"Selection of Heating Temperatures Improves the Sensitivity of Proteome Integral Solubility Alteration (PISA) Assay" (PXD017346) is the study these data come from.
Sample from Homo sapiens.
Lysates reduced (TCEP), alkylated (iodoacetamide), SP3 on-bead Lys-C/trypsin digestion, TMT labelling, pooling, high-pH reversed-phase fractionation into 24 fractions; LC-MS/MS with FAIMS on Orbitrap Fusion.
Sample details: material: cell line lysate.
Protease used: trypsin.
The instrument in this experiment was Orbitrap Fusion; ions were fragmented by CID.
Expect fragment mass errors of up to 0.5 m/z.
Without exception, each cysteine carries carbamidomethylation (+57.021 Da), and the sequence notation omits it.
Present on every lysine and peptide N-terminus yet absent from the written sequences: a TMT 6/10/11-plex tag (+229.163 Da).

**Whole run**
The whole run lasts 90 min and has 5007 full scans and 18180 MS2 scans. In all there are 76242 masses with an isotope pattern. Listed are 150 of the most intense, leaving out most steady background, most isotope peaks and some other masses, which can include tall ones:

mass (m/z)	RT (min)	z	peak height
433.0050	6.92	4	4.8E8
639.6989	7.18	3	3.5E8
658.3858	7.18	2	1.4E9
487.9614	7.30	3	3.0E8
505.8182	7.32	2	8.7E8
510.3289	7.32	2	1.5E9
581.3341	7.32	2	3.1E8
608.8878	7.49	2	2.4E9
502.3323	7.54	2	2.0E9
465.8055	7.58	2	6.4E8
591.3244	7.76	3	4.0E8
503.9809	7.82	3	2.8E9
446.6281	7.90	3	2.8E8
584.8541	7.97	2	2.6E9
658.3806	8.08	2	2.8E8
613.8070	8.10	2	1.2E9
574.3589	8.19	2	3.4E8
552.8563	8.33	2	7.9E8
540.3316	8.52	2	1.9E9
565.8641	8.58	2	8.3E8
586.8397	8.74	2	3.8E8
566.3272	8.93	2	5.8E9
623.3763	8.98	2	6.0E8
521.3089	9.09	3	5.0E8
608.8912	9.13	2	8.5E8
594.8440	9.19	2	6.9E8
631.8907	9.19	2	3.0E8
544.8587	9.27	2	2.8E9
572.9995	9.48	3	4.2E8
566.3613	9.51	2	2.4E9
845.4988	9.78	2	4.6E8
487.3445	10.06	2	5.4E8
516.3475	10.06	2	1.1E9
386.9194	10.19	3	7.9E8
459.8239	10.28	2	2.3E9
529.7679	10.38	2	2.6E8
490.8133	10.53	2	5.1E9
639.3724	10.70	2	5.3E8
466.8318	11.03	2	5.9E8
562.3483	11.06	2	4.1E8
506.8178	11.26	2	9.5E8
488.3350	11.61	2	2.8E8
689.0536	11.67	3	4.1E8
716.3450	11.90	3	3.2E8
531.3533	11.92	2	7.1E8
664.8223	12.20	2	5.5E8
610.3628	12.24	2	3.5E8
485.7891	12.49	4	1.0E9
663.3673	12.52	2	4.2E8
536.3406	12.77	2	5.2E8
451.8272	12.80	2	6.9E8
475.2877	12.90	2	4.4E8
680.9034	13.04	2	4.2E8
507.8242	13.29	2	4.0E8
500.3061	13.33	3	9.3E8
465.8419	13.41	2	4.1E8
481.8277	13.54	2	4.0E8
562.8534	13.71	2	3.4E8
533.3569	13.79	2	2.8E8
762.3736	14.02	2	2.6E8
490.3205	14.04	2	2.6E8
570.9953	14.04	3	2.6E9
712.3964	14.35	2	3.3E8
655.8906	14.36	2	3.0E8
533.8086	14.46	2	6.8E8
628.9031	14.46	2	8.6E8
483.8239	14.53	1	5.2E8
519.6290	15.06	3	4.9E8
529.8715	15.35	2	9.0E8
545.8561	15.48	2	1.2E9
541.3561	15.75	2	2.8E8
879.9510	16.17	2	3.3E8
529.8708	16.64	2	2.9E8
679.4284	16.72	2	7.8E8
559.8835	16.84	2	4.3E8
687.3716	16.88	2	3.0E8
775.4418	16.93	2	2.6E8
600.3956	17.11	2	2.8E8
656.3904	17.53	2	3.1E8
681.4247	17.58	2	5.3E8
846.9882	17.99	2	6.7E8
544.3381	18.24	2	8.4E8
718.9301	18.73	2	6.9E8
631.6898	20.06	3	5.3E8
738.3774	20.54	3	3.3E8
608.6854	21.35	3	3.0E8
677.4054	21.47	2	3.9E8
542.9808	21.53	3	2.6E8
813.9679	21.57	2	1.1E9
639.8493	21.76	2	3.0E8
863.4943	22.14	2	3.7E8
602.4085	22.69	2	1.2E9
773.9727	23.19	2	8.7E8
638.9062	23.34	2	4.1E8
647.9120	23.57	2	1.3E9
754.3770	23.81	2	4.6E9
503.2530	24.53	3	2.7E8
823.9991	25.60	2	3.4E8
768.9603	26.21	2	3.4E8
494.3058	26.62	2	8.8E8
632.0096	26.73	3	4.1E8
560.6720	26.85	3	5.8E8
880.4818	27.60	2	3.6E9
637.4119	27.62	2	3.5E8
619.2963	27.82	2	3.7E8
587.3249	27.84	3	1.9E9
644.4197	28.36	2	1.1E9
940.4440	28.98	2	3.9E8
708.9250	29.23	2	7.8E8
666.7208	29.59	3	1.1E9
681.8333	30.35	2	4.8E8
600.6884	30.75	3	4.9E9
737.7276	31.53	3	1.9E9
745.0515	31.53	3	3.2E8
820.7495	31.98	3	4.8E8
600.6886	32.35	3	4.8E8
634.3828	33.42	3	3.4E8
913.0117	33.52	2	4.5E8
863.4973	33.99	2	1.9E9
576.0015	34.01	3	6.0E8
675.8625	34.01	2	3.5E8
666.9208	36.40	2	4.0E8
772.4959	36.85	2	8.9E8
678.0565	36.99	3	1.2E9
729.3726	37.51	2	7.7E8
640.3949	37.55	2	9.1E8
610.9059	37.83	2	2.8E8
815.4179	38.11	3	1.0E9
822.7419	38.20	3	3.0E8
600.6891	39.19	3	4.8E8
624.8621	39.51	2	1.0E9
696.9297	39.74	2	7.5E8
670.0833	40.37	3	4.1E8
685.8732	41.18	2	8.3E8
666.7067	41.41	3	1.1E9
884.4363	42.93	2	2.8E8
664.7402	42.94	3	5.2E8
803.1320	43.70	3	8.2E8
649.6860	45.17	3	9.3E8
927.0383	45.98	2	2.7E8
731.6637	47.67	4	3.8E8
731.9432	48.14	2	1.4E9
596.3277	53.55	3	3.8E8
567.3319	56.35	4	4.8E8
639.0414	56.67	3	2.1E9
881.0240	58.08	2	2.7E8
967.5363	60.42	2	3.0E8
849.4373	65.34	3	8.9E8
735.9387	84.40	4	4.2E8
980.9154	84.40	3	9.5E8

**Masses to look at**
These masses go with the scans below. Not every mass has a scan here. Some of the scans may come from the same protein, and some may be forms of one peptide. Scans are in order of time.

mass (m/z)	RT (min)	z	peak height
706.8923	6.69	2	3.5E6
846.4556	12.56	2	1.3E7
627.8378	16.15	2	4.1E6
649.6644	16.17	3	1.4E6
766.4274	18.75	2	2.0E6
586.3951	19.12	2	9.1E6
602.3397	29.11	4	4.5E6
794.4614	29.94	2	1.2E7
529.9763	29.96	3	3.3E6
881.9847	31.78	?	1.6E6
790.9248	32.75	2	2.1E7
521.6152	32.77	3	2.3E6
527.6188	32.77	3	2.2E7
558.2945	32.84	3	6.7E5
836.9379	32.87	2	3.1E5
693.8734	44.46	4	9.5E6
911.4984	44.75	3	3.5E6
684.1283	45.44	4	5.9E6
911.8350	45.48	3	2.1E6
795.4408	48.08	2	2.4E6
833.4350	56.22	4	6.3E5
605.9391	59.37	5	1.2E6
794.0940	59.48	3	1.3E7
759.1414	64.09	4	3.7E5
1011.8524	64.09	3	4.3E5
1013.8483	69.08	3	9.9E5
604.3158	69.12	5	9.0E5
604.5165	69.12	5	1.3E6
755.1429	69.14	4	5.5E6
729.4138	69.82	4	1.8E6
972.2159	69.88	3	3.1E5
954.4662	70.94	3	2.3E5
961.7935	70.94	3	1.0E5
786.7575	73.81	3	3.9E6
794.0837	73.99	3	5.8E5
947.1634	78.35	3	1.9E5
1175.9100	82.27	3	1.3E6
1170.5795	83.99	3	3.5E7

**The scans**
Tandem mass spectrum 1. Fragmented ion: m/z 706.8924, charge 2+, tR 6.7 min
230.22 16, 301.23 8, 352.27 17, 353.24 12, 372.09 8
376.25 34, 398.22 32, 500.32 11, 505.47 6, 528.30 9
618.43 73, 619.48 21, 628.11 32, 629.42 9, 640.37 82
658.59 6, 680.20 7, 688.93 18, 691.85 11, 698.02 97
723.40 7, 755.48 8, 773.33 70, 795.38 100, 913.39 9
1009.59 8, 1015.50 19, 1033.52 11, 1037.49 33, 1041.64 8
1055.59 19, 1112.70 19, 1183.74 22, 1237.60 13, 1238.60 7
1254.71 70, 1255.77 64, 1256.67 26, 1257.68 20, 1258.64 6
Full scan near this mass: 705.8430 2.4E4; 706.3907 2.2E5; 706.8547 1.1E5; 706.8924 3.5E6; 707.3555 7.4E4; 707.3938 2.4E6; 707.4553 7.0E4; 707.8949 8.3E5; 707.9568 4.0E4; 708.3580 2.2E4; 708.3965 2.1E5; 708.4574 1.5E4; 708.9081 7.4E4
Marked peaks:
  376.25 y1
  505.47 y2
  618.43 y3
  755.48 y4
  913.39 y6
  1041.64 y7
  1112.70 y8
  301.23 b1
  372.09 b2
  500.32 b3
  795.38 b6
  1037.49 b8
  640.37 b5-18
  698.02 p-18^2
  619.48 y3 M+1
Peptide call: AAQASDLEK + a sodium ion in place of a proton (+21.982 Da) (site open)
Confidence: 90%
Source protein: Transaldolase (TALDO1, P37837)

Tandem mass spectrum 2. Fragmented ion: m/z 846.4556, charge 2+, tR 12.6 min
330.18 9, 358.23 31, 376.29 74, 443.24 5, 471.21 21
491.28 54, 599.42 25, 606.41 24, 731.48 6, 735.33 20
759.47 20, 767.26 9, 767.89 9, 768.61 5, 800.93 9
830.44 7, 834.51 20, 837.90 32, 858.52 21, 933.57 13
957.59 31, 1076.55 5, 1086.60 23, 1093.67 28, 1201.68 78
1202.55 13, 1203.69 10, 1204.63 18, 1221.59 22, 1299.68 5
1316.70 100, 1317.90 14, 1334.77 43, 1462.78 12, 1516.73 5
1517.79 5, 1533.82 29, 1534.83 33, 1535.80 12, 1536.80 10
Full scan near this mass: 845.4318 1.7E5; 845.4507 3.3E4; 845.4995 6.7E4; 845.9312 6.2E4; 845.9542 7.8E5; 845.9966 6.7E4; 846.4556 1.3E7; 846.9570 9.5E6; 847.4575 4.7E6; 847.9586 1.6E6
Marked peaks:
  376.29 y1
  491.28 y2
  606.41 y3
  735.33 y4
  834.51 y5
  933.57 y6
  1093.67 y7
  1221.59 y8
  1334.77 y9
  358.23 b1
  471.21 b2
  599.42 b3
  759.47 b4
  858.52 b5
  957.59 b6
  1086.60 b7
  1201.68 b8
  1316.70 b9
  1076.55 y7-17
  1204.63 y8-17
  1299.68 b9-17
  330.18 a1
  443.24 a2
  731.48 a4
  830.44 a5
  837.90 p-18^2
  1202.55 b8 M+1
Peptide call: QIQCVVEDDK
Confidence: 99%
Source protein: Elongation factor 1-beta (EEF1B2, P24534) (or a close relative)

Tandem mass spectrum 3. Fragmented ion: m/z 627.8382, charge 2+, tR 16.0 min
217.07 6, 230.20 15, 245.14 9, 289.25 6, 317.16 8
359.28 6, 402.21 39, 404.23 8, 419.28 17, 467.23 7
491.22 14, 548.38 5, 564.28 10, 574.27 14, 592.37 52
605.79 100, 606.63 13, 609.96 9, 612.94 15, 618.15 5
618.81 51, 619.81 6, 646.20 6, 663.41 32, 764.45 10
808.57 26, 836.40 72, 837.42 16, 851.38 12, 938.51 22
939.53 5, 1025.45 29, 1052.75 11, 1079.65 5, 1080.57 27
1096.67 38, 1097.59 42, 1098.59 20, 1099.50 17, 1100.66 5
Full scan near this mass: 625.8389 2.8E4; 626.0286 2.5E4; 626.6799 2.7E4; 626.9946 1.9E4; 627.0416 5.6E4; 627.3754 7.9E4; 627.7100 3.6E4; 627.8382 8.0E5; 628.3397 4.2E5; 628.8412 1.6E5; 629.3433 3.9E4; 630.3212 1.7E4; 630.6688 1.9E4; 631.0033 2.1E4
Marked peaks:
  419.28 y3
  663.41 y5
  764.45 y6
  851.38 y7
  938.51 y8
  317.16 b1
  404.23 b2
  491.22 b3
  592.37 b4
  836.40 b6
  1080.57 b8
  402.21 y3-17
  548.38 y4-18
  574.27 b4-18
  289.25 a1
  618.81 p-18^2
  837.42 b6 M+1
  939.53 y8 M+1
Peptide call: SSSTPFPFR
Confidence: 99%
Source protein: ATPase PAAT (PAAT, Q9H8K7)

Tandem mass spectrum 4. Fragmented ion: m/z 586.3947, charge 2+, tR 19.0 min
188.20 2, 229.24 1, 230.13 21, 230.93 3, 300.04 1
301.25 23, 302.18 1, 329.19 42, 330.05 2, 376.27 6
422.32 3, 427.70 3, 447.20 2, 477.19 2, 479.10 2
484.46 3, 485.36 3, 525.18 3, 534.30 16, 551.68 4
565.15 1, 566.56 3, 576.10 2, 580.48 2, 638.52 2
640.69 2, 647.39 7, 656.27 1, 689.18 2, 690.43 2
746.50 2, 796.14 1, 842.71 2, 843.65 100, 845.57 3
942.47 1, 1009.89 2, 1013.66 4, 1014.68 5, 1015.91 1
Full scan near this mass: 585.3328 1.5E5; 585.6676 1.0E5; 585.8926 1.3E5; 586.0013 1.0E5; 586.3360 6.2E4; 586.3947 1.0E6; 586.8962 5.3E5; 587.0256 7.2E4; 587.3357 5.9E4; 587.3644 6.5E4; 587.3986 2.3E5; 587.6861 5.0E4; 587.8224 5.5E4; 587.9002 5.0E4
Marked peaks:
  376.27 y1
  534.30 y3
  647.39 y4
  746.50 y5
  843.65 y6
  422.32 y6^2
  329.19 b1
  525.18 b3
  301.25 a1
Peptide call: VPVLSAK
Confidence: 99%
Source protein: Transaldolase (TALDO1, P37837)

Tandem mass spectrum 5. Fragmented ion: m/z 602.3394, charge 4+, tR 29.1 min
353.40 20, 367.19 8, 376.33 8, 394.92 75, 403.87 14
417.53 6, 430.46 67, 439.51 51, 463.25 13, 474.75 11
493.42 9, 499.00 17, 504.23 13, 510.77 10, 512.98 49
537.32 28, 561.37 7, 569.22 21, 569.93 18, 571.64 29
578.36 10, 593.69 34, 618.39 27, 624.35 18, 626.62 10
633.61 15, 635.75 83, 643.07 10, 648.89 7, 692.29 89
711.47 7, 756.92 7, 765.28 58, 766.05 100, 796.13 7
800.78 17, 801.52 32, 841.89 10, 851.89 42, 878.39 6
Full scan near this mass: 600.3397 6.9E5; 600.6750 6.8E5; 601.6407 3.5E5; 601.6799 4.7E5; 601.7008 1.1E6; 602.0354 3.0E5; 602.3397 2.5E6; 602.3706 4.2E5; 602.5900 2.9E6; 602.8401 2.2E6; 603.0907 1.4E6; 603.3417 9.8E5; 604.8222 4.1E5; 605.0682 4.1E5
Marked peaks:
  376.33 y1
  463.25 y2
  578.36 y3
  493.42 y6^2
  635.75 y8^2
  692.29 y9^2
  765.28 y10^2
  510.77 y10^3
  851.89 y12^2
  367.19 b1
  537.32 b3
  353.40 b5^2
  403.87 b6^2
  439.51 b7^2
  512.98 b8^2
  569.22 b9^2
  633.61 b10^2
  711.47 b11^2
  474.75 b11^3
  841.89 b13^2
  648.89 b15^3
  624.35 y14^3 or b10-18^2
Peptide call: HLGPATAFLQRPYFDSK
Confidence: 99%
Source protein: Protocadherin Fat 1 (FAT1, Q14517)

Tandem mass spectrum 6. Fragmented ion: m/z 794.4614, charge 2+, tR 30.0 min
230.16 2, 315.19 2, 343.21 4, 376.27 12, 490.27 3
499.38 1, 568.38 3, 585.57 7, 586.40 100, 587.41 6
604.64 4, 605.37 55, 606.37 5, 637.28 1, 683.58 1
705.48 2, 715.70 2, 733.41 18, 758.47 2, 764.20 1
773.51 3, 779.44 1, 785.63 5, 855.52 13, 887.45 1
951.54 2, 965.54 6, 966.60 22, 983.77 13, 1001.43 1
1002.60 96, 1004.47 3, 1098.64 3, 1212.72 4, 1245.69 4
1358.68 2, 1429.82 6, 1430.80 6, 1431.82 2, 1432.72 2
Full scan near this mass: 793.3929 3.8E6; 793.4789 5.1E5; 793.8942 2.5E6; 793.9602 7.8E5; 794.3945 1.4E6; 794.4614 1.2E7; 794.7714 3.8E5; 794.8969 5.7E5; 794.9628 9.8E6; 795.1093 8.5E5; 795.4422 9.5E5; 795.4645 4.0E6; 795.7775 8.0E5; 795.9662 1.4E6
Marked peaks:
  376.27 y1
  586.40 y3
  758.47 y5
  855.52 y6
  983.77 y7
  1098.64 y8
  1245.69 y9
  343.21 b1
  490.27 b2
  605.37 b3
  733.41 b4
  887.45 b6
  1002.60 b7
  1212.72 b9
  568.38 y3-18
  965.54 y7-18
  966.60 y7-17
  705.48 a4
  785.63 p-18^2
  606.37 b3 M+1
Peptide call: LFDQPGDPLK
Confidence: 99%
Source protein: Small ribosomal subunit protein mS39 (PTCD3, Q96EY7)

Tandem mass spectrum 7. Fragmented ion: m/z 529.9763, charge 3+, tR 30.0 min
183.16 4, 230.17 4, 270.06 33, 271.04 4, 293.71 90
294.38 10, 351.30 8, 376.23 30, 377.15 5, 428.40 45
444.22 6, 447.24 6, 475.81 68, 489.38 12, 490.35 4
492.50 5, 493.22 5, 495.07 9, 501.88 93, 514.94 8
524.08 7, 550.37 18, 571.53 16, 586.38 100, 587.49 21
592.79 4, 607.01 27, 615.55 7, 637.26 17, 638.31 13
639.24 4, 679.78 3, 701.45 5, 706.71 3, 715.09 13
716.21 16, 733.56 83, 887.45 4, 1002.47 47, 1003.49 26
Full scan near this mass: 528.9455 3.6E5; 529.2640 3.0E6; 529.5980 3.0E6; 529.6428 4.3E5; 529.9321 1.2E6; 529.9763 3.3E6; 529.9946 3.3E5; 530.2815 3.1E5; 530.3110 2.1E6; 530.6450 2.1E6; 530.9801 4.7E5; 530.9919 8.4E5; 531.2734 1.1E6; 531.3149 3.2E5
The same neutral mass as scan 6, at another charge and at about the same time. The peaks in common include that scan's b4, b6, b7, y1 and y3.
Marked peaks:
  376.23 y1
  489.38 y2
  586.38 y3
  293.71 y3^2
  701.45 y4
  351.30 y4^2
  428.40 y6^2
  492.50 y7^2
  733.56 b4
  887.45 b6
  444.22 b6^2
  1002.47 b7
  501.88 b7^2
  607.01 b9^2
  524.08 p-18^3
  377.15 y1 M+1
  587.49 y3 M+1
  1003.49 b7 M+1
Peptide call: LFDQPGDPLK
Confidence: 99%
Source protein: Small ribosomal subunit protein mS39 (PTCD3, Q96EY7)

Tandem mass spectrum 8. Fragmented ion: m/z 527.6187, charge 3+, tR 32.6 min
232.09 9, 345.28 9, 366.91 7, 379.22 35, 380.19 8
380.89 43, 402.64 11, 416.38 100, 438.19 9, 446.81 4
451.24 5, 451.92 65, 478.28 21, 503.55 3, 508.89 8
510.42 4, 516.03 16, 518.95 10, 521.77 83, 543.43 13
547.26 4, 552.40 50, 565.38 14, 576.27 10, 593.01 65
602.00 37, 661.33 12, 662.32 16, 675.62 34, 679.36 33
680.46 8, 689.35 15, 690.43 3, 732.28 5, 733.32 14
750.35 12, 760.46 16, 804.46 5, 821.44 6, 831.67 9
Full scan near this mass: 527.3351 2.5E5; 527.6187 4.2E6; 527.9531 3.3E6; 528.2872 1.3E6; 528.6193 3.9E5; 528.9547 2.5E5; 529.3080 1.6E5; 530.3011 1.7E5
Marked peaks:
  232.09 y2
  379.22 y3
  478.28 y4
  565.38 y5
  679.36 y6
  750.35 y7
  821.44 y8
  446.81 y9^2
  503.55 y10^2
  576.27 b3
  689.35 b4
  345.28 b4^2
  760.46 b5
  380.89 b5^2
  416.38 b6^2
  451.92 b7^2
  508.89 b8^2
  552.40 b9^2
  602.00 b10^2
  675.62 b11^2
  547.26 y5-18
  662.32 y6-17
  366.91 y7-18^2
  804.46 y8-17
  543.43 b9-18^2
  593.01 b10-18^2
  661.33 y6-18 or a4
  521.77 p-18^3
  380.19 y3 M+1
  680.46 y6 M+1
  690.43 b4 M+1
Peptide call: CSVLAAANSVFGR
Confidence: 99%
Source protein: DNA replication licensing factor MCM5 (MCM5, P33992)

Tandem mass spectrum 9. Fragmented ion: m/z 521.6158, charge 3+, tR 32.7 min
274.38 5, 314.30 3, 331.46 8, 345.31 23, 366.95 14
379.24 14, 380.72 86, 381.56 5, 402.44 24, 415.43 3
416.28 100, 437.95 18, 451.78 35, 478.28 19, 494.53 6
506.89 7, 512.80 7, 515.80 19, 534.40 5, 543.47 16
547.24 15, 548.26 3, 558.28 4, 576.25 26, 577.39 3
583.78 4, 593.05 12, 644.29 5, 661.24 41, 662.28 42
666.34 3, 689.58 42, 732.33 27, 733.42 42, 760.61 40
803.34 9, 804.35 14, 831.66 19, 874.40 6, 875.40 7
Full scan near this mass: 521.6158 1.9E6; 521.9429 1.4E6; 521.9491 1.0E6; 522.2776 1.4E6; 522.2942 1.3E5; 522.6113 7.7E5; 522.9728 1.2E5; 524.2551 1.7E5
Relative to scan 8, this peptide measures about 18.01 Da lighter. Shared peaks include scan 8's b4, b4^2, b5, b5^2, b6^2, b7^2, y3 and y4. Moved by the same mass, divided by the ion's charge: scan 8's b9^2 to 543.47, b10^2 to 593.05, b11^2 to 666.34, y5 to 547.24, y6 to 661.24.
Marked peaks:
  379.24 y3
  478.28 y4
  547.24 y5
  274.38 y5^2
  661.24 y6
  331.46 y6^2
  732.33 y7
  366.95 y7^2
  803.34 y8
  402.44 y8^2
  874.40 y9
  437.95 y9^2
  494.53 y10^2
  576.25 b3
  689.58 b4
  345.31 b4^2
  760.61 b5
  380.72 b5^2
  831.66 b6
  416.28 b6^2
  451.78 b7^2
  543.47 b9^2
  593.05 b10^2
  666.34 b11^2
  644.29 y6-17
  558.28 b3-18
  534.40 b9-18^2
  583.78 b10-18^2
  515.80 p-18^3
  577.39 b3 M+1
Peptide call: CSVLAAANS[-18.0106]VFGR
Confidence: 90%
Source protein: DNA replication licensing factor MCM5 (MCM5, P33992)

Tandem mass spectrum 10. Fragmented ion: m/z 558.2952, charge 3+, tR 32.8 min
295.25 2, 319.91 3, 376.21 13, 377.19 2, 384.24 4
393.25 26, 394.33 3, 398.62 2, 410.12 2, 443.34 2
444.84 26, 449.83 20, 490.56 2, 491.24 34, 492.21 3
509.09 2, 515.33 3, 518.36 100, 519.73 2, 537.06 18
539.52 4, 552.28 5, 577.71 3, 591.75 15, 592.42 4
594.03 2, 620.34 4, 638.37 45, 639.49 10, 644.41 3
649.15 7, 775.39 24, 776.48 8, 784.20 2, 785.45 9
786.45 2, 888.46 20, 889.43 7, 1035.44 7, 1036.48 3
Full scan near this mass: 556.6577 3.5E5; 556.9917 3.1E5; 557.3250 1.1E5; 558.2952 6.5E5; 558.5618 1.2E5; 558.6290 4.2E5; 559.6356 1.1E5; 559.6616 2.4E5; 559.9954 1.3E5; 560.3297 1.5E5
Marked peaks:
  376.21 y1
  491.24 y2
  638.37 y3
  319.91 y3^2
  785.45 y4
  393.25 y4^2
  449.83 y5^2
  515.33 y6^2
  644.41 b4
  775.39 b5
  888.46 b6
  444.84 b6^2
  1035.44 b7
  518.36 b7^2
  591.75 b8^2
  620.34 y3-18
  377.19 y1 M+1
  492.21 y2 M+1
  639.49 y3 M+1
  776.48 b5 M+1
  786.45 y4 M+1
  889.43 b6 M+1
  1036.48 b7 M+1
Peptide call: VEDAMLM[+15.9949]FDK
Confidence: 99%
Source protein: RNA-binding protein Musashi homolog 2 (MSI2, Q96DH6)

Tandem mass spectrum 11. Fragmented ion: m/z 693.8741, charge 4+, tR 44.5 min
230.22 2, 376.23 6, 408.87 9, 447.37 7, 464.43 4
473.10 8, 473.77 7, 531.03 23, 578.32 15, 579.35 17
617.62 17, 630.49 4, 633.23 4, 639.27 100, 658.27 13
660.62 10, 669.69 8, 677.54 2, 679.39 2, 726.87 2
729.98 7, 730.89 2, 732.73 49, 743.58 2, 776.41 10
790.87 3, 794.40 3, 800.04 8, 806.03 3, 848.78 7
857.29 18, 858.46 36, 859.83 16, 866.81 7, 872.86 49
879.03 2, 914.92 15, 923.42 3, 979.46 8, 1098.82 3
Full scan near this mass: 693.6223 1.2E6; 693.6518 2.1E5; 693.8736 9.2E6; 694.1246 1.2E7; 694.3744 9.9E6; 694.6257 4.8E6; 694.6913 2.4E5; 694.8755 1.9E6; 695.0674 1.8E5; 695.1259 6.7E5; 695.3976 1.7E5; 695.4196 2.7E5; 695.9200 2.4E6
Marked peaks:
  447.37 y2
  578.32 y3
  408.87 y5^2
  473.10 y6^2
  531.03 y7^2
  729.98 y10^2
  639.27 y12^3
  677.54 y13^3
  630.49 b4
  743.58 b5
  858.46 b6
  658.27 b8^2
  857.29 b11^2
  914.92 b12^2
Peptide call: SSILLDVKPWDDETDMAK with a sodium ion in place of a proton (+21.982 Da) (unlocalised)
Confidence: 90%
Source protein: Elongation factor 1-beta (EEF1B2, P24534)

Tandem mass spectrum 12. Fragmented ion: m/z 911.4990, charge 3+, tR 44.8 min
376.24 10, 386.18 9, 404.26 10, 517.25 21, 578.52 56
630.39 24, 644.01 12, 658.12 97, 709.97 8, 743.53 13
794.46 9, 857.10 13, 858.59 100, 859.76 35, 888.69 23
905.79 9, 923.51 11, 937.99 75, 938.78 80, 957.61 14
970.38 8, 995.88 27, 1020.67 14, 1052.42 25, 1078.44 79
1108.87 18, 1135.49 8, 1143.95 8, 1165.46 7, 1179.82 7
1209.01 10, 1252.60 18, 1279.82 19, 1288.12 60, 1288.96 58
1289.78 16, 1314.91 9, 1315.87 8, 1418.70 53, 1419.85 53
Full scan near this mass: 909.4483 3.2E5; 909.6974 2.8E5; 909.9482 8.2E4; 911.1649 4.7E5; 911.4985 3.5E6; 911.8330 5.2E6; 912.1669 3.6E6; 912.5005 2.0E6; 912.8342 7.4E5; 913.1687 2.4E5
Compared with scan 11, this peptide measures about 39.99 Da lighter. Recurring here: scan 11's b4, b5, b6, b8^2, b11^2 and y3. Moved by the same mass, divided by the ion's charge: scan 11's y10^2 to 709.97.
Marked peaks:
  578.52 y3
  794.46 y5
  923.51 y6
  1135.49 y8
  1418.70 y10
  709.97 y10^2
  888.69 y11^2
  937.99 y12^2
  995.88 y13^2
  1052.42 y14^2
  1108.87 y15^2
  1165.46 y16^2
  1209.01 y17^2
  404.26 b2
  517.25 b3
  630.39 b4
  743.53 b5
  858.59 b6
  957.61 b7
  1314.91 b8
  658.12 b8^2
  857.10 b11^2
  970.38 b13^2
  1078.44 b15^2
  1143.95 b16^2
  386.18 b2-18
  376.24 y1 or a2
  1020.67 b14^2 or y7
  859.76 b6 M+1
  1315.87 b8 M+1
  1419.85 y10 M+1
Peptide call: SSILLDVKPWDD[-18.0106]ETDMAK
Confidence: 70%
Alternatives: SSILLDVKPWDDE[-18.0106]TDMAK [10%]; SSILLDVKPWD[-18.0106]DETDMAK [5%]
The peaks do not settle the modification site.
Source protein: Elongation factor 1-beta (EEF1B2, P24534)

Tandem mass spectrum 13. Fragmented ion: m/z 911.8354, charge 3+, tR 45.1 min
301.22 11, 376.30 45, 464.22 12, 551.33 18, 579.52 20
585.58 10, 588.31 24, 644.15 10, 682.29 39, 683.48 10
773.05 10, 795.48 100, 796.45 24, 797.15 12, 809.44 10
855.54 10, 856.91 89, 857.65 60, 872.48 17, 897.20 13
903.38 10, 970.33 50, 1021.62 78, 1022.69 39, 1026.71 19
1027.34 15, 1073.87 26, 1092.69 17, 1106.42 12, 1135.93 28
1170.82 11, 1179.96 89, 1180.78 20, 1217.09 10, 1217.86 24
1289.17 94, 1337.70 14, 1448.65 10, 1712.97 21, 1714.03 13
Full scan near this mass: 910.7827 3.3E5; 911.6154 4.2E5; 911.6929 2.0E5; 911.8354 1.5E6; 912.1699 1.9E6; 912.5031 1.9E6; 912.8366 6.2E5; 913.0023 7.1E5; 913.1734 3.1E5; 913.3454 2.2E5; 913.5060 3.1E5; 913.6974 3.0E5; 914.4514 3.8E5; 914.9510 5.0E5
Marked peaks:
  376.30 y1
  588.31 y3
  872.48 y6
  579.52 y9^2
  644.15 y10^2
  773.05 y12^2
  1712.97 y14
  856.91 y14^2
  970.33 y16^2
  1026.71 y17^2
  1135.93 y19^2
  1217.09 y20^2
  301.22 b1
  464.22 b2
  551.33 b3
  682.29 b4
  795.48 b5
  1021.62 b7
  1073.87 b18^2
  1179.96 b20^2
  855.54 y6-17
  1170.82 b20-18^2
  683.48 b4 M+1
  796.45 b5 M+1
  1022.69 b7 M+1
  1714.03 y14 M+1
Peptide call: AYSMILLPAEEEATLGARPDK
Confidence: 99%
Source protein: Capping protein, Arp2/3 and myosin-I linker protein 2 (CARMIL2, Q6F5E8)

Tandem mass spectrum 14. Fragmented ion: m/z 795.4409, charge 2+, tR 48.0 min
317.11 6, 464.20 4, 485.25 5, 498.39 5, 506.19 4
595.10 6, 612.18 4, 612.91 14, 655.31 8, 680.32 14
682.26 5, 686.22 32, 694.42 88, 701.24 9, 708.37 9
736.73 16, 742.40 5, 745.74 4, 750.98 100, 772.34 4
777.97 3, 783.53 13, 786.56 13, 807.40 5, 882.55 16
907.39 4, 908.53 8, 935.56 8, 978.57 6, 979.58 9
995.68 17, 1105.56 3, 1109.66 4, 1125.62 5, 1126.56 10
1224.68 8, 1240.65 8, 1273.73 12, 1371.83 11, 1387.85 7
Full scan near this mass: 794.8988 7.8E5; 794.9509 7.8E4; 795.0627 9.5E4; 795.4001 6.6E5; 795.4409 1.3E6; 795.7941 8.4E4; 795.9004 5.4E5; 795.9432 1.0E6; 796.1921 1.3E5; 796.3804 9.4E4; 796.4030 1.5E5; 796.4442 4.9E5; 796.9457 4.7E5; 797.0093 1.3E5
Marked peaks:
  595.10 y5
  708.37 y6
  807.40 y7
  935.56 y8
  1105.56 y10
  1273.73 y12
  317.11 b1
  485.25 b3
  655.31 b5
  783.53 b6
  882.55 b7
  995.68 b8
  1109.66 b9
  1224.68 b10
  1387.85 b11
  464.20 y4-17
  978.57 b8-17
  786.56 p-18^2
Peptide call: SPAGLQVLNDYLA
Confidence: 99%
Source protein: Elongation factor 1-beta (EEF1B2, P24534)

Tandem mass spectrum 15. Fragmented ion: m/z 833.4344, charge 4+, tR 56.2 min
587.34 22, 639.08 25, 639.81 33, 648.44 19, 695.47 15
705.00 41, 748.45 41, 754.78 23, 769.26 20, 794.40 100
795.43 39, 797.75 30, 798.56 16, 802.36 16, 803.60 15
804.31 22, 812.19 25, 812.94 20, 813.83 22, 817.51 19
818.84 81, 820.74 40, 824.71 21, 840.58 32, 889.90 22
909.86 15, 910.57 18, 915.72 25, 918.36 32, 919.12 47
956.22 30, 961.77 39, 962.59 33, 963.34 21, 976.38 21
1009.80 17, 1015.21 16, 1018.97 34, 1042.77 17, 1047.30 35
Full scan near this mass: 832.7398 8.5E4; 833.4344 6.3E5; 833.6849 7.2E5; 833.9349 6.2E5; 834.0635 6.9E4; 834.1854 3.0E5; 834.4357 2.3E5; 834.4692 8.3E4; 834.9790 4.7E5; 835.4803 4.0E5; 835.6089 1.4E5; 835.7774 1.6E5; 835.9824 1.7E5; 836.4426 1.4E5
Marked peaks:
  587.34 y5
  889.90 y16^2
  918.36 y17^2
  1018.97 y19^2
  695.47 b5
  794.40 b6
  961.77 y18^2 or y8
  795.43 b6 M+1
Peptide call: TVPPAVPGVTFLSGGQSEEEASFNLNAINR
Confidence: 90%
Source protein: Fructose-bisphosphate aldolase C (ALDOC, P09972)

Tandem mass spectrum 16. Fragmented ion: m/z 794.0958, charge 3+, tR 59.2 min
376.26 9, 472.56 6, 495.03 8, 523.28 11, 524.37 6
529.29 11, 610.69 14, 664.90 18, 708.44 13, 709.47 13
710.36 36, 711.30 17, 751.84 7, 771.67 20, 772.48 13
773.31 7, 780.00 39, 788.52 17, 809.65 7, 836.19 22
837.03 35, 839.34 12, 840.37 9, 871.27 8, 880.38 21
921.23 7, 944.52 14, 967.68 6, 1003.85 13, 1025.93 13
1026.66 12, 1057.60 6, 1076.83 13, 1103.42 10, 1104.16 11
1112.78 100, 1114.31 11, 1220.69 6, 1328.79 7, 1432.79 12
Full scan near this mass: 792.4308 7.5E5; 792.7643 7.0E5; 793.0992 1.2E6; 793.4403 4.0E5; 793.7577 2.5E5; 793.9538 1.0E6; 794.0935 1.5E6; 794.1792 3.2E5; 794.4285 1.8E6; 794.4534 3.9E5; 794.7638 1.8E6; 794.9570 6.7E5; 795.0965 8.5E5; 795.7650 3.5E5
Marked peaks: nothing assigned
Peptide call: unidentified

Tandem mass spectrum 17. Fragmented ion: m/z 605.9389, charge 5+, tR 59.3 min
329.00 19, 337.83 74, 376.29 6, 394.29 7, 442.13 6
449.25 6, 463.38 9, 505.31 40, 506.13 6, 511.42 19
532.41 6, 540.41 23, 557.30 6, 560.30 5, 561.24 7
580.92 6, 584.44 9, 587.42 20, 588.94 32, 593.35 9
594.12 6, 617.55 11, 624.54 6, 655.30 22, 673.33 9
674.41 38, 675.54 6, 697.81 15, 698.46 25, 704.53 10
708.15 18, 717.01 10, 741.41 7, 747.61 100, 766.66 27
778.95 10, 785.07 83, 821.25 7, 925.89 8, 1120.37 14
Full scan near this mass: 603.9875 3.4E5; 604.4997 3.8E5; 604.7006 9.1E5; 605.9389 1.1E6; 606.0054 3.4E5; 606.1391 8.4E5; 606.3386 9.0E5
Marked peaks:
  376.29 y1
  463.38 y2
  674.41 y4
  337.83 y4^2
  394.29 y5^2
  532.41 y7^2
  588.94 y8^2
  624.54 y9^2
  704.53 y10^2
  747.61 y11^2
  587.42 b1
  593.35 b7^2
  673.33 b8^2
  717.01 b9^2
  766.66 b10^2
  925.89 b13^2
  1120.37 b16^2
  560.30 y3-17
  675.54 y4 M+1
Peptide call: KLDSLGLCSVSCALEFIPNSK
Confidence: 99%
Source protein: Translational activator of cytochrome c oxidase 1 (TACO1, Q9BSH4)

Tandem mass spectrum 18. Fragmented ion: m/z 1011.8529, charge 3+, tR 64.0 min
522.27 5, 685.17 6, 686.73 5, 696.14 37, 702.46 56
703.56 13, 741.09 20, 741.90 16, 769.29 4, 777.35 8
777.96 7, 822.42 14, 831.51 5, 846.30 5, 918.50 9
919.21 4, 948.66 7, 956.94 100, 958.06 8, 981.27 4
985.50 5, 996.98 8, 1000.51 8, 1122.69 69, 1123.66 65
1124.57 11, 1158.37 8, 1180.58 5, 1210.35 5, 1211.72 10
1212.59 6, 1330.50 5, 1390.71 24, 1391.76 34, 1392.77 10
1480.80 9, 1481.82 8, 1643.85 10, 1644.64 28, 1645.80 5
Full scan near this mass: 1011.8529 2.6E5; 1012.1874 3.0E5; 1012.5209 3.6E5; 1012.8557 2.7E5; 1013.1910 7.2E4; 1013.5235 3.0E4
Marked peaks:
  702.46 y4
  831.51 y5
  918.50 y6
  1180.58 y8
  1390.71 y10
  696.14 y10^2
  777.35 y11^2
  956.94 y14^2
  1122.69 b7
  1480.80 b10
  741.09 b10^2
  1643.85 b11
  822.42 b11^2
  985.50 b14^2
  703.56 y4 M+1
  1481.82 b10 M+1
Peptide call: FNLNQYLPNFYPLDM[+15.9949]SEPQTK
Confidence: 90%
Source protein: Protocadherin Fat 1 (FAT1, Q14517)

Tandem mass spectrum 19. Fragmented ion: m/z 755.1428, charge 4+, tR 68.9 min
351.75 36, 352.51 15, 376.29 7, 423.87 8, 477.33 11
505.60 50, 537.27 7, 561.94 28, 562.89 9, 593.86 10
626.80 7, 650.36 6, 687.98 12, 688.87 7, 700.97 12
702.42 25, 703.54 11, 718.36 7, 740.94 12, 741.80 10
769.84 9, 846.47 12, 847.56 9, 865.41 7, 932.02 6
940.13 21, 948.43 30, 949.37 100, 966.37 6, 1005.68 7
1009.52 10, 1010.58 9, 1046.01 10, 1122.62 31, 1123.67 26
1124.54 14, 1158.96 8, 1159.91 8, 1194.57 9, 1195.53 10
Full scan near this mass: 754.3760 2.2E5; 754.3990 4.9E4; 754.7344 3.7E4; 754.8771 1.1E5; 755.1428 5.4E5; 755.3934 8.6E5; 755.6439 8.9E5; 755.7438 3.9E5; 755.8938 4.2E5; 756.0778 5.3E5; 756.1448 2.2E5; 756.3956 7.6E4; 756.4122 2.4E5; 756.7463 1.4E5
Relative to scan 18, this peptide measures about 15.99 Da lighter. Recurring here: that scan's b7, b10^2 and y4. Moved by the same mass, divided by the ion's charge: scan 18's y10^2 to 687.98, y11^2 to 769.84.
Marked peaks:
  376.29 y1
  477.33 y2
  702.42 y4
  351.75 y4^2
  687.98 y10^2
  769.84 y11^2
  948.43 y14^2
  718.36 b4
  846.47 b5
  423.87 b5^2
  1009.52 b6
  505.60 b6^2
  1122.62 b7
  561.94 b7^2
  740.94 b10^2
  703.54 y4 M+1
  1123.67 b7 M+1
Peptide call: FNLNQYLPNFYPLDMSEPQTK
Confidence: 90%
Source protein: Protocadherin Fat 1 (FAT1, Q14517)

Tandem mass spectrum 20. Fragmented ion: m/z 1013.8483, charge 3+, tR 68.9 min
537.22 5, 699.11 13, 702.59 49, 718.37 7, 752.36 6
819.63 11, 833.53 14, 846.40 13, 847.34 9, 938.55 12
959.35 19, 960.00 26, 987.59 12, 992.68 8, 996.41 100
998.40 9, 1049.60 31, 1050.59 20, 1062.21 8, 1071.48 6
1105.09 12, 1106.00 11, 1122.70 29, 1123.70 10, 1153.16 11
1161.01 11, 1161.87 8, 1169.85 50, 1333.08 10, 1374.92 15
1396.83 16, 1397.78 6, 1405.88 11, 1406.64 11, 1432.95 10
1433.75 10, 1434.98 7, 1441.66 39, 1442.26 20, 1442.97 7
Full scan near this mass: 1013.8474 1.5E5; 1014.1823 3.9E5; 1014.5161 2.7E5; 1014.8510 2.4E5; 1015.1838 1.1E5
Marked peaks:
  702.59 y4
  1049.60 y7
  1396.83 y10
  699.11 y10^2
  959.35 y14^2
  718.37 b4
  846.40 b5
  1122.70 b7
  996.41 b14^2
  1105.09 b16^2
  1169.85 b17^2
  1333.08 b20^2
  992.68 b6-17
  847.34 b5 M+1
  1050.59 y7 M+1
  1123.70 b7 M+1
  1397.78 y10 M+1
Peptide call: FNLNQYLPNFYPLDMSEPQTK with a sodium ion in place of a proton (+21.982 Da) (unlocalised)
Confidence: 40%
Source protein: Protocadherin Fat 1 (FAT1, Q14517), if the peptide is right

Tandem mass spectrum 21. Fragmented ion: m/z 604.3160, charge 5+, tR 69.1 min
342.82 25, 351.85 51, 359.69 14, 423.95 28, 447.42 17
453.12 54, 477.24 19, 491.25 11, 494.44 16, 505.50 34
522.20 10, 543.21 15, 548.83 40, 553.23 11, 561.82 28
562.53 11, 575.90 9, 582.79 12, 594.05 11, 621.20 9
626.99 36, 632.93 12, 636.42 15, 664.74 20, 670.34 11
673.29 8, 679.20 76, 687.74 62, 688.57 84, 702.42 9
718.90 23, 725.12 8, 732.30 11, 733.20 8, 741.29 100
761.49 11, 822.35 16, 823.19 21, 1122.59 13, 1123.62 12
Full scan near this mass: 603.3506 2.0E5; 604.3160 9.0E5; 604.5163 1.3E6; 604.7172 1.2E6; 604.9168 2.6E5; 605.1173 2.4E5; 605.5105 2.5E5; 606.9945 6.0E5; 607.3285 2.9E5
The same neutral mass as scan 19, at another charge and at about the same time. Shared peaks include scan 19's b6^2, b7, b10^2, y2, y4, y4^2 and y10^2.
Marked peaks:
  477.24 y2
  702.42 y4
  351.85 y4^2
  582.79 y8^2
  687.74 y10^2
  491.25 b2
  505.50 b6^2
  1122.59 b7
  741.29 b10^2
  822.35 b11^2
  1123.62 b7 M+1
Peptide call: FNLNQYLPNFYPLDMSEPQTK
Confidence: 90%
Source protein: Protocadherin Fat 1 (FAT1, Q14517)

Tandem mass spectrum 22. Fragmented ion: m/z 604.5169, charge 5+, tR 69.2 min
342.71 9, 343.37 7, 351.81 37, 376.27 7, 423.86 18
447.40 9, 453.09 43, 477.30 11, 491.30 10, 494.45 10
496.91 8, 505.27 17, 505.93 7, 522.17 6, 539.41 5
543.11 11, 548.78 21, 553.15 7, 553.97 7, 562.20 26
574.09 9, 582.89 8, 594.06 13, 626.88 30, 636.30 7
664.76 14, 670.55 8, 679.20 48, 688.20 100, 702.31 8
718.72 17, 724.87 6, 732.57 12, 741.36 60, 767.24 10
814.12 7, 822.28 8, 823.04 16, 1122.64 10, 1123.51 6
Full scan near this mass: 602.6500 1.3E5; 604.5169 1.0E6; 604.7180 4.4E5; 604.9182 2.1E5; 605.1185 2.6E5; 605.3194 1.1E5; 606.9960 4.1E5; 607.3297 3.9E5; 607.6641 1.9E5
Marked peaks:
  376.27 y1
  477.30 y2
  702.31 y4
  351.81 y4^2
  582.89 y8^2
  688.20 y10^2
  491.30 b2
  423.86 b5^2
  505.27 b6^2
  1122.64 b7
  741.36 b10^2
  1123.51 b7 M+1
Peptide call: FNLNQYLPNFYPLDMSEPQTK selected as M+1
Confidence: 90%
Source protein: Protocadherin Fat 1 (FAT1, Q14517)

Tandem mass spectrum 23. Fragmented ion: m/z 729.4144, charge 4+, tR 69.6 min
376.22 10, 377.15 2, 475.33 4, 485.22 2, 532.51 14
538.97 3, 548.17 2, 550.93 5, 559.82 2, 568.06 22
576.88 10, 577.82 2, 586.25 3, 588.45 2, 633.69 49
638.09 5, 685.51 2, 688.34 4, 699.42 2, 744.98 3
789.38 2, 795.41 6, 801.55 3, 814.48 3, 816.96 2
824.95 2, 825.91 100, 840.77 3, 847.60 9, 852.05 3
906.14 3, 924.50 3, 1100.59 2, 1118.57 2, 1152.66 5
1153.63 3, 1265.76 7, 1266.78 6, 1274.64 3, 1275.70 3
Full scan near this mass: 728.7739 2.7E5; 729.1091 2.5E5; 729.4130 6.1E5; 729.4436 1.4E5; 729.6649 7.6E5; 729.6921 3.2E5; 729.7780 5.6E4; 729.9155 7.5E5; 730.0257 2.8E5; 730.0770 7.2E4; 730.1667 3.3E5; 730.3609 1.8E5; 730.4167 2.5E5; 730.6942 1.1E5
Marked peaks:
  376.22 y1
  475.33 y2
  532.51 y3
  825.91 y14^2
  1152.66 b9
  576.88 b9^2
  1265.76 b10
  633.69 b10^2
  568.06 b9-18^2
  377.15 y1 M+1
  1153.63 b9 M+1
  1266.78 b10 M+1
Peptide call: LPQTPLDTGIPFPPVFSTSSAGVK
Confidence: 90%
Source protein: Lysine-specific demethylase 3B (KDM3B, Q7LBC6)

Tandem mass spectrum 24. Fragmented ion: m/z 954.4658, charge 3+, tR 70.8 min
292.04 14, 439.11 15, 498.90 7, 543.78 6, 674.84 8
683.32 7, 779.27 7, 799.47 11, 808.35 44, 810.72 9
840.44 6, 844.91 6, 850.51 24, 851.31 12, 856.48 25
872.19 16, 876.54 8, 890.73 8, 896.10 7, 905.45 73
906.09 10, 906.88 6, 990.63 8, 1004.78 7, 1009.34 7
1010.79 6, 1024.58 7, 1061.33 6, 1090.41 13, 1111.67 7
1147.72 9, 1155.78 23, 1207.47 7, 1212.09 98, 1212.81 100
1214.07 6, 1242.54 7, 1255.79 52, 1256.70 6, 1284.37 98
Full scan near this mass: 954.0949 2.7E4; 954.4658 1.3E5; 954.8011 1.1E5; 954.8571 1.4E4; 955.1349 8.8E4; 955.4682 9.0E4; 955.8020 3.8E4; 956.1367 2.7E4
Marked peaks:
  439.11 y4
  683.32 y6
  1111.67 b9
  779.27 b13^2
  872.19 b14^2
  1090.41 b18^2
  1155.78 b19^2
  1212.09 b20^2
  1255.79 b21^2
  1284.37 b22^2
Peptide call: GVEIEGPLSTETNWDIAHMISGFE
Confidence: 90%
Source protein: Proteasome subunit beta type-4 (PSMB4, P28070)

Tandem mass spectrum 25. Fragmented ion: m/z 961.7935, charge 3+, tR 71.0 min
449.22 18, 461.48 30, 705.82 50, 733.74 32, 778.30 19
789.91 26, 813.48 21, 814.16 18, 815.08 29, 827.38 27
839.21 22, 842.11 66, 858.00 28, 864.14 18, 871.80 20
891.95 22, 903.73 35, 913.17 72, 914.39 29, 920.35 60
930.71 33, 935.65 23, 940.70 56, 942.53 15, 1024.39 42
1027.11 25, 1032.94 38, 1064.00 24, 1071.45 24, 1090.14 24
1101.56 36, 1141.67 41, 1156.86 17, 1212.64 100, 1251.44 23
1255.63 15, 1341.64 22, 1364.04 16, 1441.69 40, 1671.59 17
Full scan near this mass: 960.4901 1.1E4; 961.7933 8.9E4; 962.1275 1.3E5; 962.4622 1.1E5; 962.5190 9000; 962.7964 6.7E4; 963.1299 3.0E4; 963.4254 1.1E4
Against scan 24, the neutral mass is about 21.98 Da heavier. Recurring here: scan 24's b14^2, b18^2 and b21^2. Shifted by that mass: scan 24's y4 to 461.48.
Marked peaks:
  461.48 y4
  842.11 y7
  913.17 y8
  1141.67 y10
  1441.69 y12
  1671.59 y14
  930.71 y16^2
  1064.00 y19^2
  1024.39 b8
  1212.64 b10
  1341.64 b11
  871.80 b14^2
  1090.14 b18^2
  1255.63 b21^2
  827.38 y14-18^2
  920.35 b15-18^2
Peptide call: GVEIEGPLSTETNWDIAHMISGFE with a sodium ion in place of a proton (+21.982 Da) (unlocalised)
Confidence: 90%
Source protein: Proteasome subunit beta type-4 (PSMB4, P28070)

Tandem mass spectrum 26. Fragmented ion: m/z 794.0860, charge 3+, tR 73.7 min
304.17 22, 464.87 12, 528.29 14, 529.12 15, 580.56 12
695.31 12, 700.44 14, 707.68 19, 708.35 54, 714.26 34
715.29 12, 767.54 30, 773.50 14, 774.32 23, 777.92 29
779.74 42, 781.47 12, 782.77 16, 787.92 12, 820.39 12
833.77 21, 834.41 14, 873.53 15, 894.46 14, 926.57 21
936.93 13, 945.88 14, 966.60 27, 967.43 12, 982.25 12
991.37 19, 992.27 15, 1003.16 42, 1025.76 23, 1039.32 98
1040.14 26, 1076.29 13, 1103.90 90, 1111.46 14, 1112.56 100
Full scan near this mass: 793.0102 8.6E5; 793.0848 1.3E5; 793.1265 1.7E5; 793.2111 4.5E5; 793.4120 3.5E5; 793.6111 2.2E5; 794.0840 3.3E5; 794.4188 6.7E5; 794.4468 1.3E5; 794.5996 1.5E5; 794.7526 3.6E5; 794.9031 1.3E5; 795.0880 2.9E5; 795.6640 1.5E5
Marked peaks: nothing assigned
Peptide call: no confident match

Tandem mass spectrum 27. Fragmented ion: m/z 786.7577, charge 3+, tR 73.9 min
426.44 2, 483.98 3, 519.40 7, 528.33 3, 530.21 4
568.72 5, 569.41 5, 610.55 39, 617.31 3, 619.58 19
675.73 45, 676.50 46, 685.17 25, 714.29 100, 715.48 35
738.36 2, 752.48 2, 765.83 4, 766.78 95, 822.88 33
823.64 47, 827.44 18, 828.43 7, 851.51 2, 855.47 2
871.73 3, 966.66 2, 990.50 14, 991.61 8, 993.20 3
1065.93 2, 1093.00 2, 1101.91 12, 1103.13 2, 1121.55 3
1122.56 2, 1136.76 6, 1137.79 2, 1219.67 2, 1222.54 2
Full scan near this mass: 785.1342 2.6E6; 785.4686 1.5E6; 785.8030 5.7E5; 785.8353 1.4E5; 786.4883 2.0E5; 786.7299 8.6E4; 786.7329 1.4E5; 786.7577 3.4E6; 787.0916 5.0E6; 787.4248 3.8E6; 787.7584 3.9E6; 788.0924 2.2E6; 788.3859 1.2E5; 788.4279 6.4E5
Marked peaks:
  530.21 y4
  617.31 y5
  714.29 y6
  827.44 y7
  990.50 y8
  1121.55 y9
  1222.54 y10
  528.33 b3
  851.51 b6
  966.66 b7
  1136.76 b9
  568.72 b9^2
  619.58 b10^2
  685.17 b11^2
  766.78 b12^2
  822.88 b13^2
  871.73 b14^2
  610.55 b10-18^2
  715.48 y6 M+1
  828.43 y7 M+1
  991.61 y8 M+1
  1122.56 y9 M+1
  1137.79 b9 M+1
Peptide call: GIQPLLDAVTMYLPSPEER
Confidence: 99%
Source protein: Ribosome-releasing factor 2, mitochondrial (GFM2, Q969S9)

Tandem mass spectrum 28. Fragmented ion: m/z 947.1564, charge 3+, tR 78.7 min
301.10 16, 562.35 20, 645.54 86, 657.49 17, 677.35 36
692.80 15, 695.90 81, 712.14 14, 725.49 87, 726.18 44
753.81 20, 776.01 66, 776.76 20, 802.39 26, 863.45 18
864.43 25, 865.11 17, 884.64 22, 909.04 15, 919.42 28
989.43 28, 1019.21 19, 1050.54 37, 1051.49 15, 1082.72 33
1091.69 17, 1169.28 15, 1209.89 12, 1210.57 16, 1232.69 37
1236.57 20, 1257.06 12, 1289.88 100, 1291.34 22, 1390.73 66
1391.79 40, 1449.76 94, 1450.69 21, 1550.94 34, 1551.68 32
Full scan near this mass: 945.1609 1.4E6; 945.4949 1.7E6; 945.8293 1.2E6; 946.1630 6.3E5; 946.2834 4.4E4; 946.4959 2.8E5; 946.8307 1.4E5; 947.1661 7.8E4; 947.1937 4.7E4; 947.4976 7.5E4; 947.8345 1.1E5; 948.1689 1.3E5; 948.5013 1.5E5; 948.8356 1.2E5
Marked peaks:
  562.35 y2
  677.35 y3
  863.45 y4
  645.54 y8^2
  1390.73 y9
  695.90 y9^2
  802.39 y11^2
  919.42 b6
  1050.54 b7
  1236.57 b8
  1449.76 b10
  725.49 b10^2
  776.01 b11^2
  989.43 b15^2
  1232.69 b18^2
  1091.69 y6 or y15-17^2
  1051.49 b7 M+1
  1391.79 y9 M+1
  1450.69 b10 M+1
Peptide call: GILQYDMWNVTPTDLWDWK
Confidence: 99%
Source protein: Ribonucleoside-diphosphate reductase large subunit (RRM1, P23921)

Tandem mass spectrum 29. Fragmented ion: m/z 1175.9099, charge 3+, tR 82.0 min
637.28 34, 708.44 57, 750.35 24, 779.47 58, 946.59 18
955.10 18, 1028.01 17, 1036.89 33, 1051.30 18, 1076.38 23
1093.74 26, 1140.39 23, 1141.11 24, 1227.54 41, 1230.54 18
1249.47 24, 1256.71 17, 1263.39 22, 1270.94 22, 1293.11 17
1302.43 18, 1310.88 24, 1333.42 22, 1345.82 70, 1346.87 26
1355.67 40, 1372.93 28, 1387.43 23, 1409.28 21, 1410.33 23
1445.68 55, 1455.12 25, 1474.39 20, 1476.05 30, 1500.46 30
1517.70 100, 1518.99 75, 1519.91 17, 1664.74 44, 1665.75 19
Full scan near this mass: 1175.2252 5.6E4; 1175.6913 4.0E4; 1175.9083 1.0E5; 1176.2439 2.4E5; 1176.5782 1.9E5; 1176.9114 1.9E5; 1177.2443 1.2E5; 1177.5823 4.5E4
Marked peaks:
  637.28 y3
  708.44 y4
  779.47 y5
  1140.39 y8
  1227.54 y9
  1355.67 y10
  1345.82 b10
  1517.70 b12
  1664.74 b13
  955.10 b15^2
  1036.89 b16^2
  1518.99 b25^2
  1141.11 b18-18^2
  1346.87 b10 M+1
  1665.75 b13 M+1
Peptide call: VGTDMLEEQITAFEDYVQSM[+15.9949]DVAAFNK
Confidence: 90%
Source protein: Elongation factor 1-beta (EEF1B2, P24534)

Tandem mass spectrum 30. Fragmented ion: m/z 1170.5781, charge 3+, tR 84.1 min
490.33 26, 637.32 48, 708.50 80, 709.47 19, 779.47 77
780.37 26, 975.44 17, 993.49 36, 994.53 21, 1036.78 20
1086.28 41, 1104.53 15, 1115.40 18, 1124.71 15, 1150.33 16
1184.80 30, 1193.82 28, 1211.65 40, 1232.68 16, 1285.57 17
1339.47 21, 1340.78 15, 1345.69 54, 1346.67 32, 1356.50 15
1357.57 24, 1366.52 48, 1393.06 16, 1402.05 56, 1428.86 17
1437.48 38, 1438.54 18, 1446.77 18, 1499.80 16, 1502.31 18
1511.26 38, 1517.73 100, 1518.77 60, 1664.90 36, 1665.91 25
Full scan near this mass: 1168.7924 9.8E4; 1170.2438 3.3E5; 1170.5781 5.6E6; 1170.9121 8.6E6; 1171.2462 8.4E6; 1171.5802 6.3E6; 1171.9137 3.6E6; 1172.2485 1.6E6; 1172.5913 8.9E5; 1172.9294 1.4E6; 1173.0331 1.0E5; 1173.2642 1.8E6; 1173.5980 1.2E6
Relative to scan 29, the neutral mass is about 16.00 Da lighter. Shared peaks include scan 29's b10, b12, b13, b16^2, y3, y4 and y5. Shifted by that mass: scan 29's y8 to 1124.71, y9 to 1211.65, y10 to 1339.47.
Marked peaks:
  490.33 y2
  637.32 y3
  708.50 y4
  779.47 y5
  993.49 y7
  1124.71 y8
  1211.65 y9
  1339.47 y10
  975.44 b7
  1104.53 b8
  1232.68 b9
  1345.69 b10
  1446.77 b11
  1517.73 b12
  1664.90 b13
  1036.78 b16^2
  1086.28 b17^2
  1150.33 b18^2
  1193.82 b19^2
  1366.52 b22^2
  1402.05 b23^2
  1437.48 b24^2
  1499.80 b12-18
  1184.80 b19-18^2
  709.47 y4 M+1
  780.37 y5 M+1
  994.53 y7 M+1
  1346.67 b10 M+1
  1518.77 b12 M+1
  1665.91 b13 M+1
Peptide call: VGTDMLEEQITAFEDYVQSMDVAAFNK
Confidence: 99%
Source protein: Elongation factor 1-beta (EEF1B2, P24534)

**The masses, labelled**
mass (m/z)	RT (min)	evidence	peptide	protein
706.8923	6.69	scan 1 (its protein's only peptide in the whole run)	AAQASDLEK, carrying a sodium ion in place of a proton (+21.982 Da) at an undetermined site	TALDO1 (rests on one peptide)
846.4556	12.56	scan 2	QIQCVVEDDK	EEF1B2 (or a close relative)
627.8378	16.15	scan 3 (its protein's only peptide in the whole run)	SSSTPFPFR	PAAT (rests on one peptide)
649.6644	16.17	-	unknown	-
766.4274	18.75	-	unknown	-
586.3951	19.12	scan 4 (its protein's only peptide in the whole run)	VPVLSAK	TALDO1 (rests on one peptide)
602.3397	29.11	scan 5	HLGPATAFLQRPYFDSK	FAT1
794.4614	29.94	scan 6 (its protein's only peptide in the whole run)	LFDQPGDPLK	PTCD3 (rests on one peptide)
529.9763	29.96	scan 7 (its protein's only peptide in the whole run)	LFDQPGDPLK	PTCD3 (rests on one peptide)
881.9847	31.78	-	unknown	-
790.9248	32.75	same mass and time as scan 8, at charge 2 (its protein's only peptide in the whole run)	CSVLAAANSVFGR	MCM5 (rests on one peptide)
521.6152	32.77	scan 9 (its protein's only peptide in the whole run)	CSVLAAANS[-18.0106]VFGR	MCM5 (rests on one peptide)
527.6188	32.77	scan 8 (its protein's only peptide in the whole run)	CSVLAAANSVFGR	MCM5 (rests on one peptide)
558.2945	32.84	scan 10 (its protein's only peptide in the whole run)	VEDAMLM[+15.9949]FDK	MSI2 (rests on one peptide)
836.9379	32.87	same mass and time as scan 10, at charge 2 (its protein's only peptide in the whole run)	VEDAMLM[+15.9949]FDK	MSI2 (rests on one peptide)
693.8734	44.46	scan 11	SSILLDVKPWDDETDMAK with a sodium ion in place of a proton (+21.982 Da) (unlocalised)	EEF1B2
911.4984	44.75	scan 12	SSILLDVKPWDD[-18.0106]ETDMAK (site uncertain)	EEF1B2
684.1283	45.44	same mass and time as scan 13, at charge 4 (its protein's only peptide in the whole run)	AYSMILLPAEEEATLGARPDK	CARMIL2 (rests on one peptide)
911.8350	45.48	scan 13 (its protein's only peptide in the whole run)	AYSMILLPAEEEATLGARPDK	CARMIL2 (rests on one peptide)
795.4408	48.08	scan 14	SPAGLQVLNDYLA	EEF1B2
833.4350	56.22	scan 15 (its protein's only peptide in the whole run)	TVPPAVPGVTFLSGGQSEEEASFNLNAINR	ALDOC (rests on one peptide)
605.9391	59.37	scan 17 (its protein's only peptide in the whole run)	KLDSLGLCSVSCALEFIPNSK	TACO1 (rests on one peptide)
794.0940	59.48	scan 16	unknown	-
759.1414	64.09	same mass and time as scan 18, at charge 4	FNLNQYLPNFYPLDM[+15.9949]SEPQTK	FAT1
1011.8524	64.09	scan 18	FNLNQYLPNFYPLDM[+15.9949]SEPQTK	FAT1
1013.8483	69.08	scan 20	FNLNQYLPNFYPLDMSEPQTK and a sodium ion in place of a proton (+21.982 Da), position not fixed by the fragments (only a guess)	FAT1, if the peptide is right
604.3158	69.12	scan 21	FNLNQYLPNFYPLDMSEPQTK	FAT1
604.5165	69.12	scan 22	FNLNQYLPNFYPLDMSEPQTK selected as M+1	FAT1
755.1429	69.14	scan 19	FNLNQYLPNFYPLDMSEPQTK	FAT1
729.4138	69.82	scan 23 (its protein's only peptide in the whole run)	LPQTPLDTGIPFPPVFSTSSAGVK	KDM3B (rests on one peptide)
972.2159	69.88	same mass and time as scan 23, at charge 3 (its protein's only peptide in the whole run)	LPQTPLDTGIPFPPVFSTSSAGVK	KDM3B (rests on one peptide)
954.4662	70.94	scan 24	GVEIEGPLSTETNWDIAHMISGFE	PSMB4
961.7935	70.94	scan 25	GVEIEGPLSTETNWDIAHMISGFE and a sodium ion in place of a proton (+21.982 Da), position not fixed by the fragments	PSMB4
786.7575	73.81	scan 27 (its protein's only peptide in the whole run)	GIQPLLDAVTMYLPSPEER	GFM2 (rests on one peptide)
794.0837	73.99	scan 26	unknown	-
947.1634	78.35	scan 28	GILQYDMWNVTPTDLWDWK	RRM1
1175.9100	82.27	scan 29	VGTDMLEEQITAFEDYVQSM[+15.9949]DVAAFNK	EEF1B2
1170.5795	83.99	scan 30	VGTDMLEEQITAFEDYVQSMDVAAFNK	EEF1B2

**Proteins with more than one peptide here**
- Scans 1 and 4: 2 peptides of Transaldolase (TALDO1, P37837). These scans cover residues 271-286 of its 337 residues.
- Scans 2, 11, 12, 14, 29 and 30: 4 peptides of Elongation factor 1-beta (EEF1B2, P24534). These scans cover residues 8-20, 140-157 and 188-224 of its 225 residues. 1 of the peptides could also come from a close relative.
- Scans 5, 18, 19, 21 and 22: 2 peptides of Protocadherin Fat 1 (FAT1, Q14517). These scans cover residues 4220-4236 and 4484-4504 of its 4588 residues. Scan 20 may belong here too.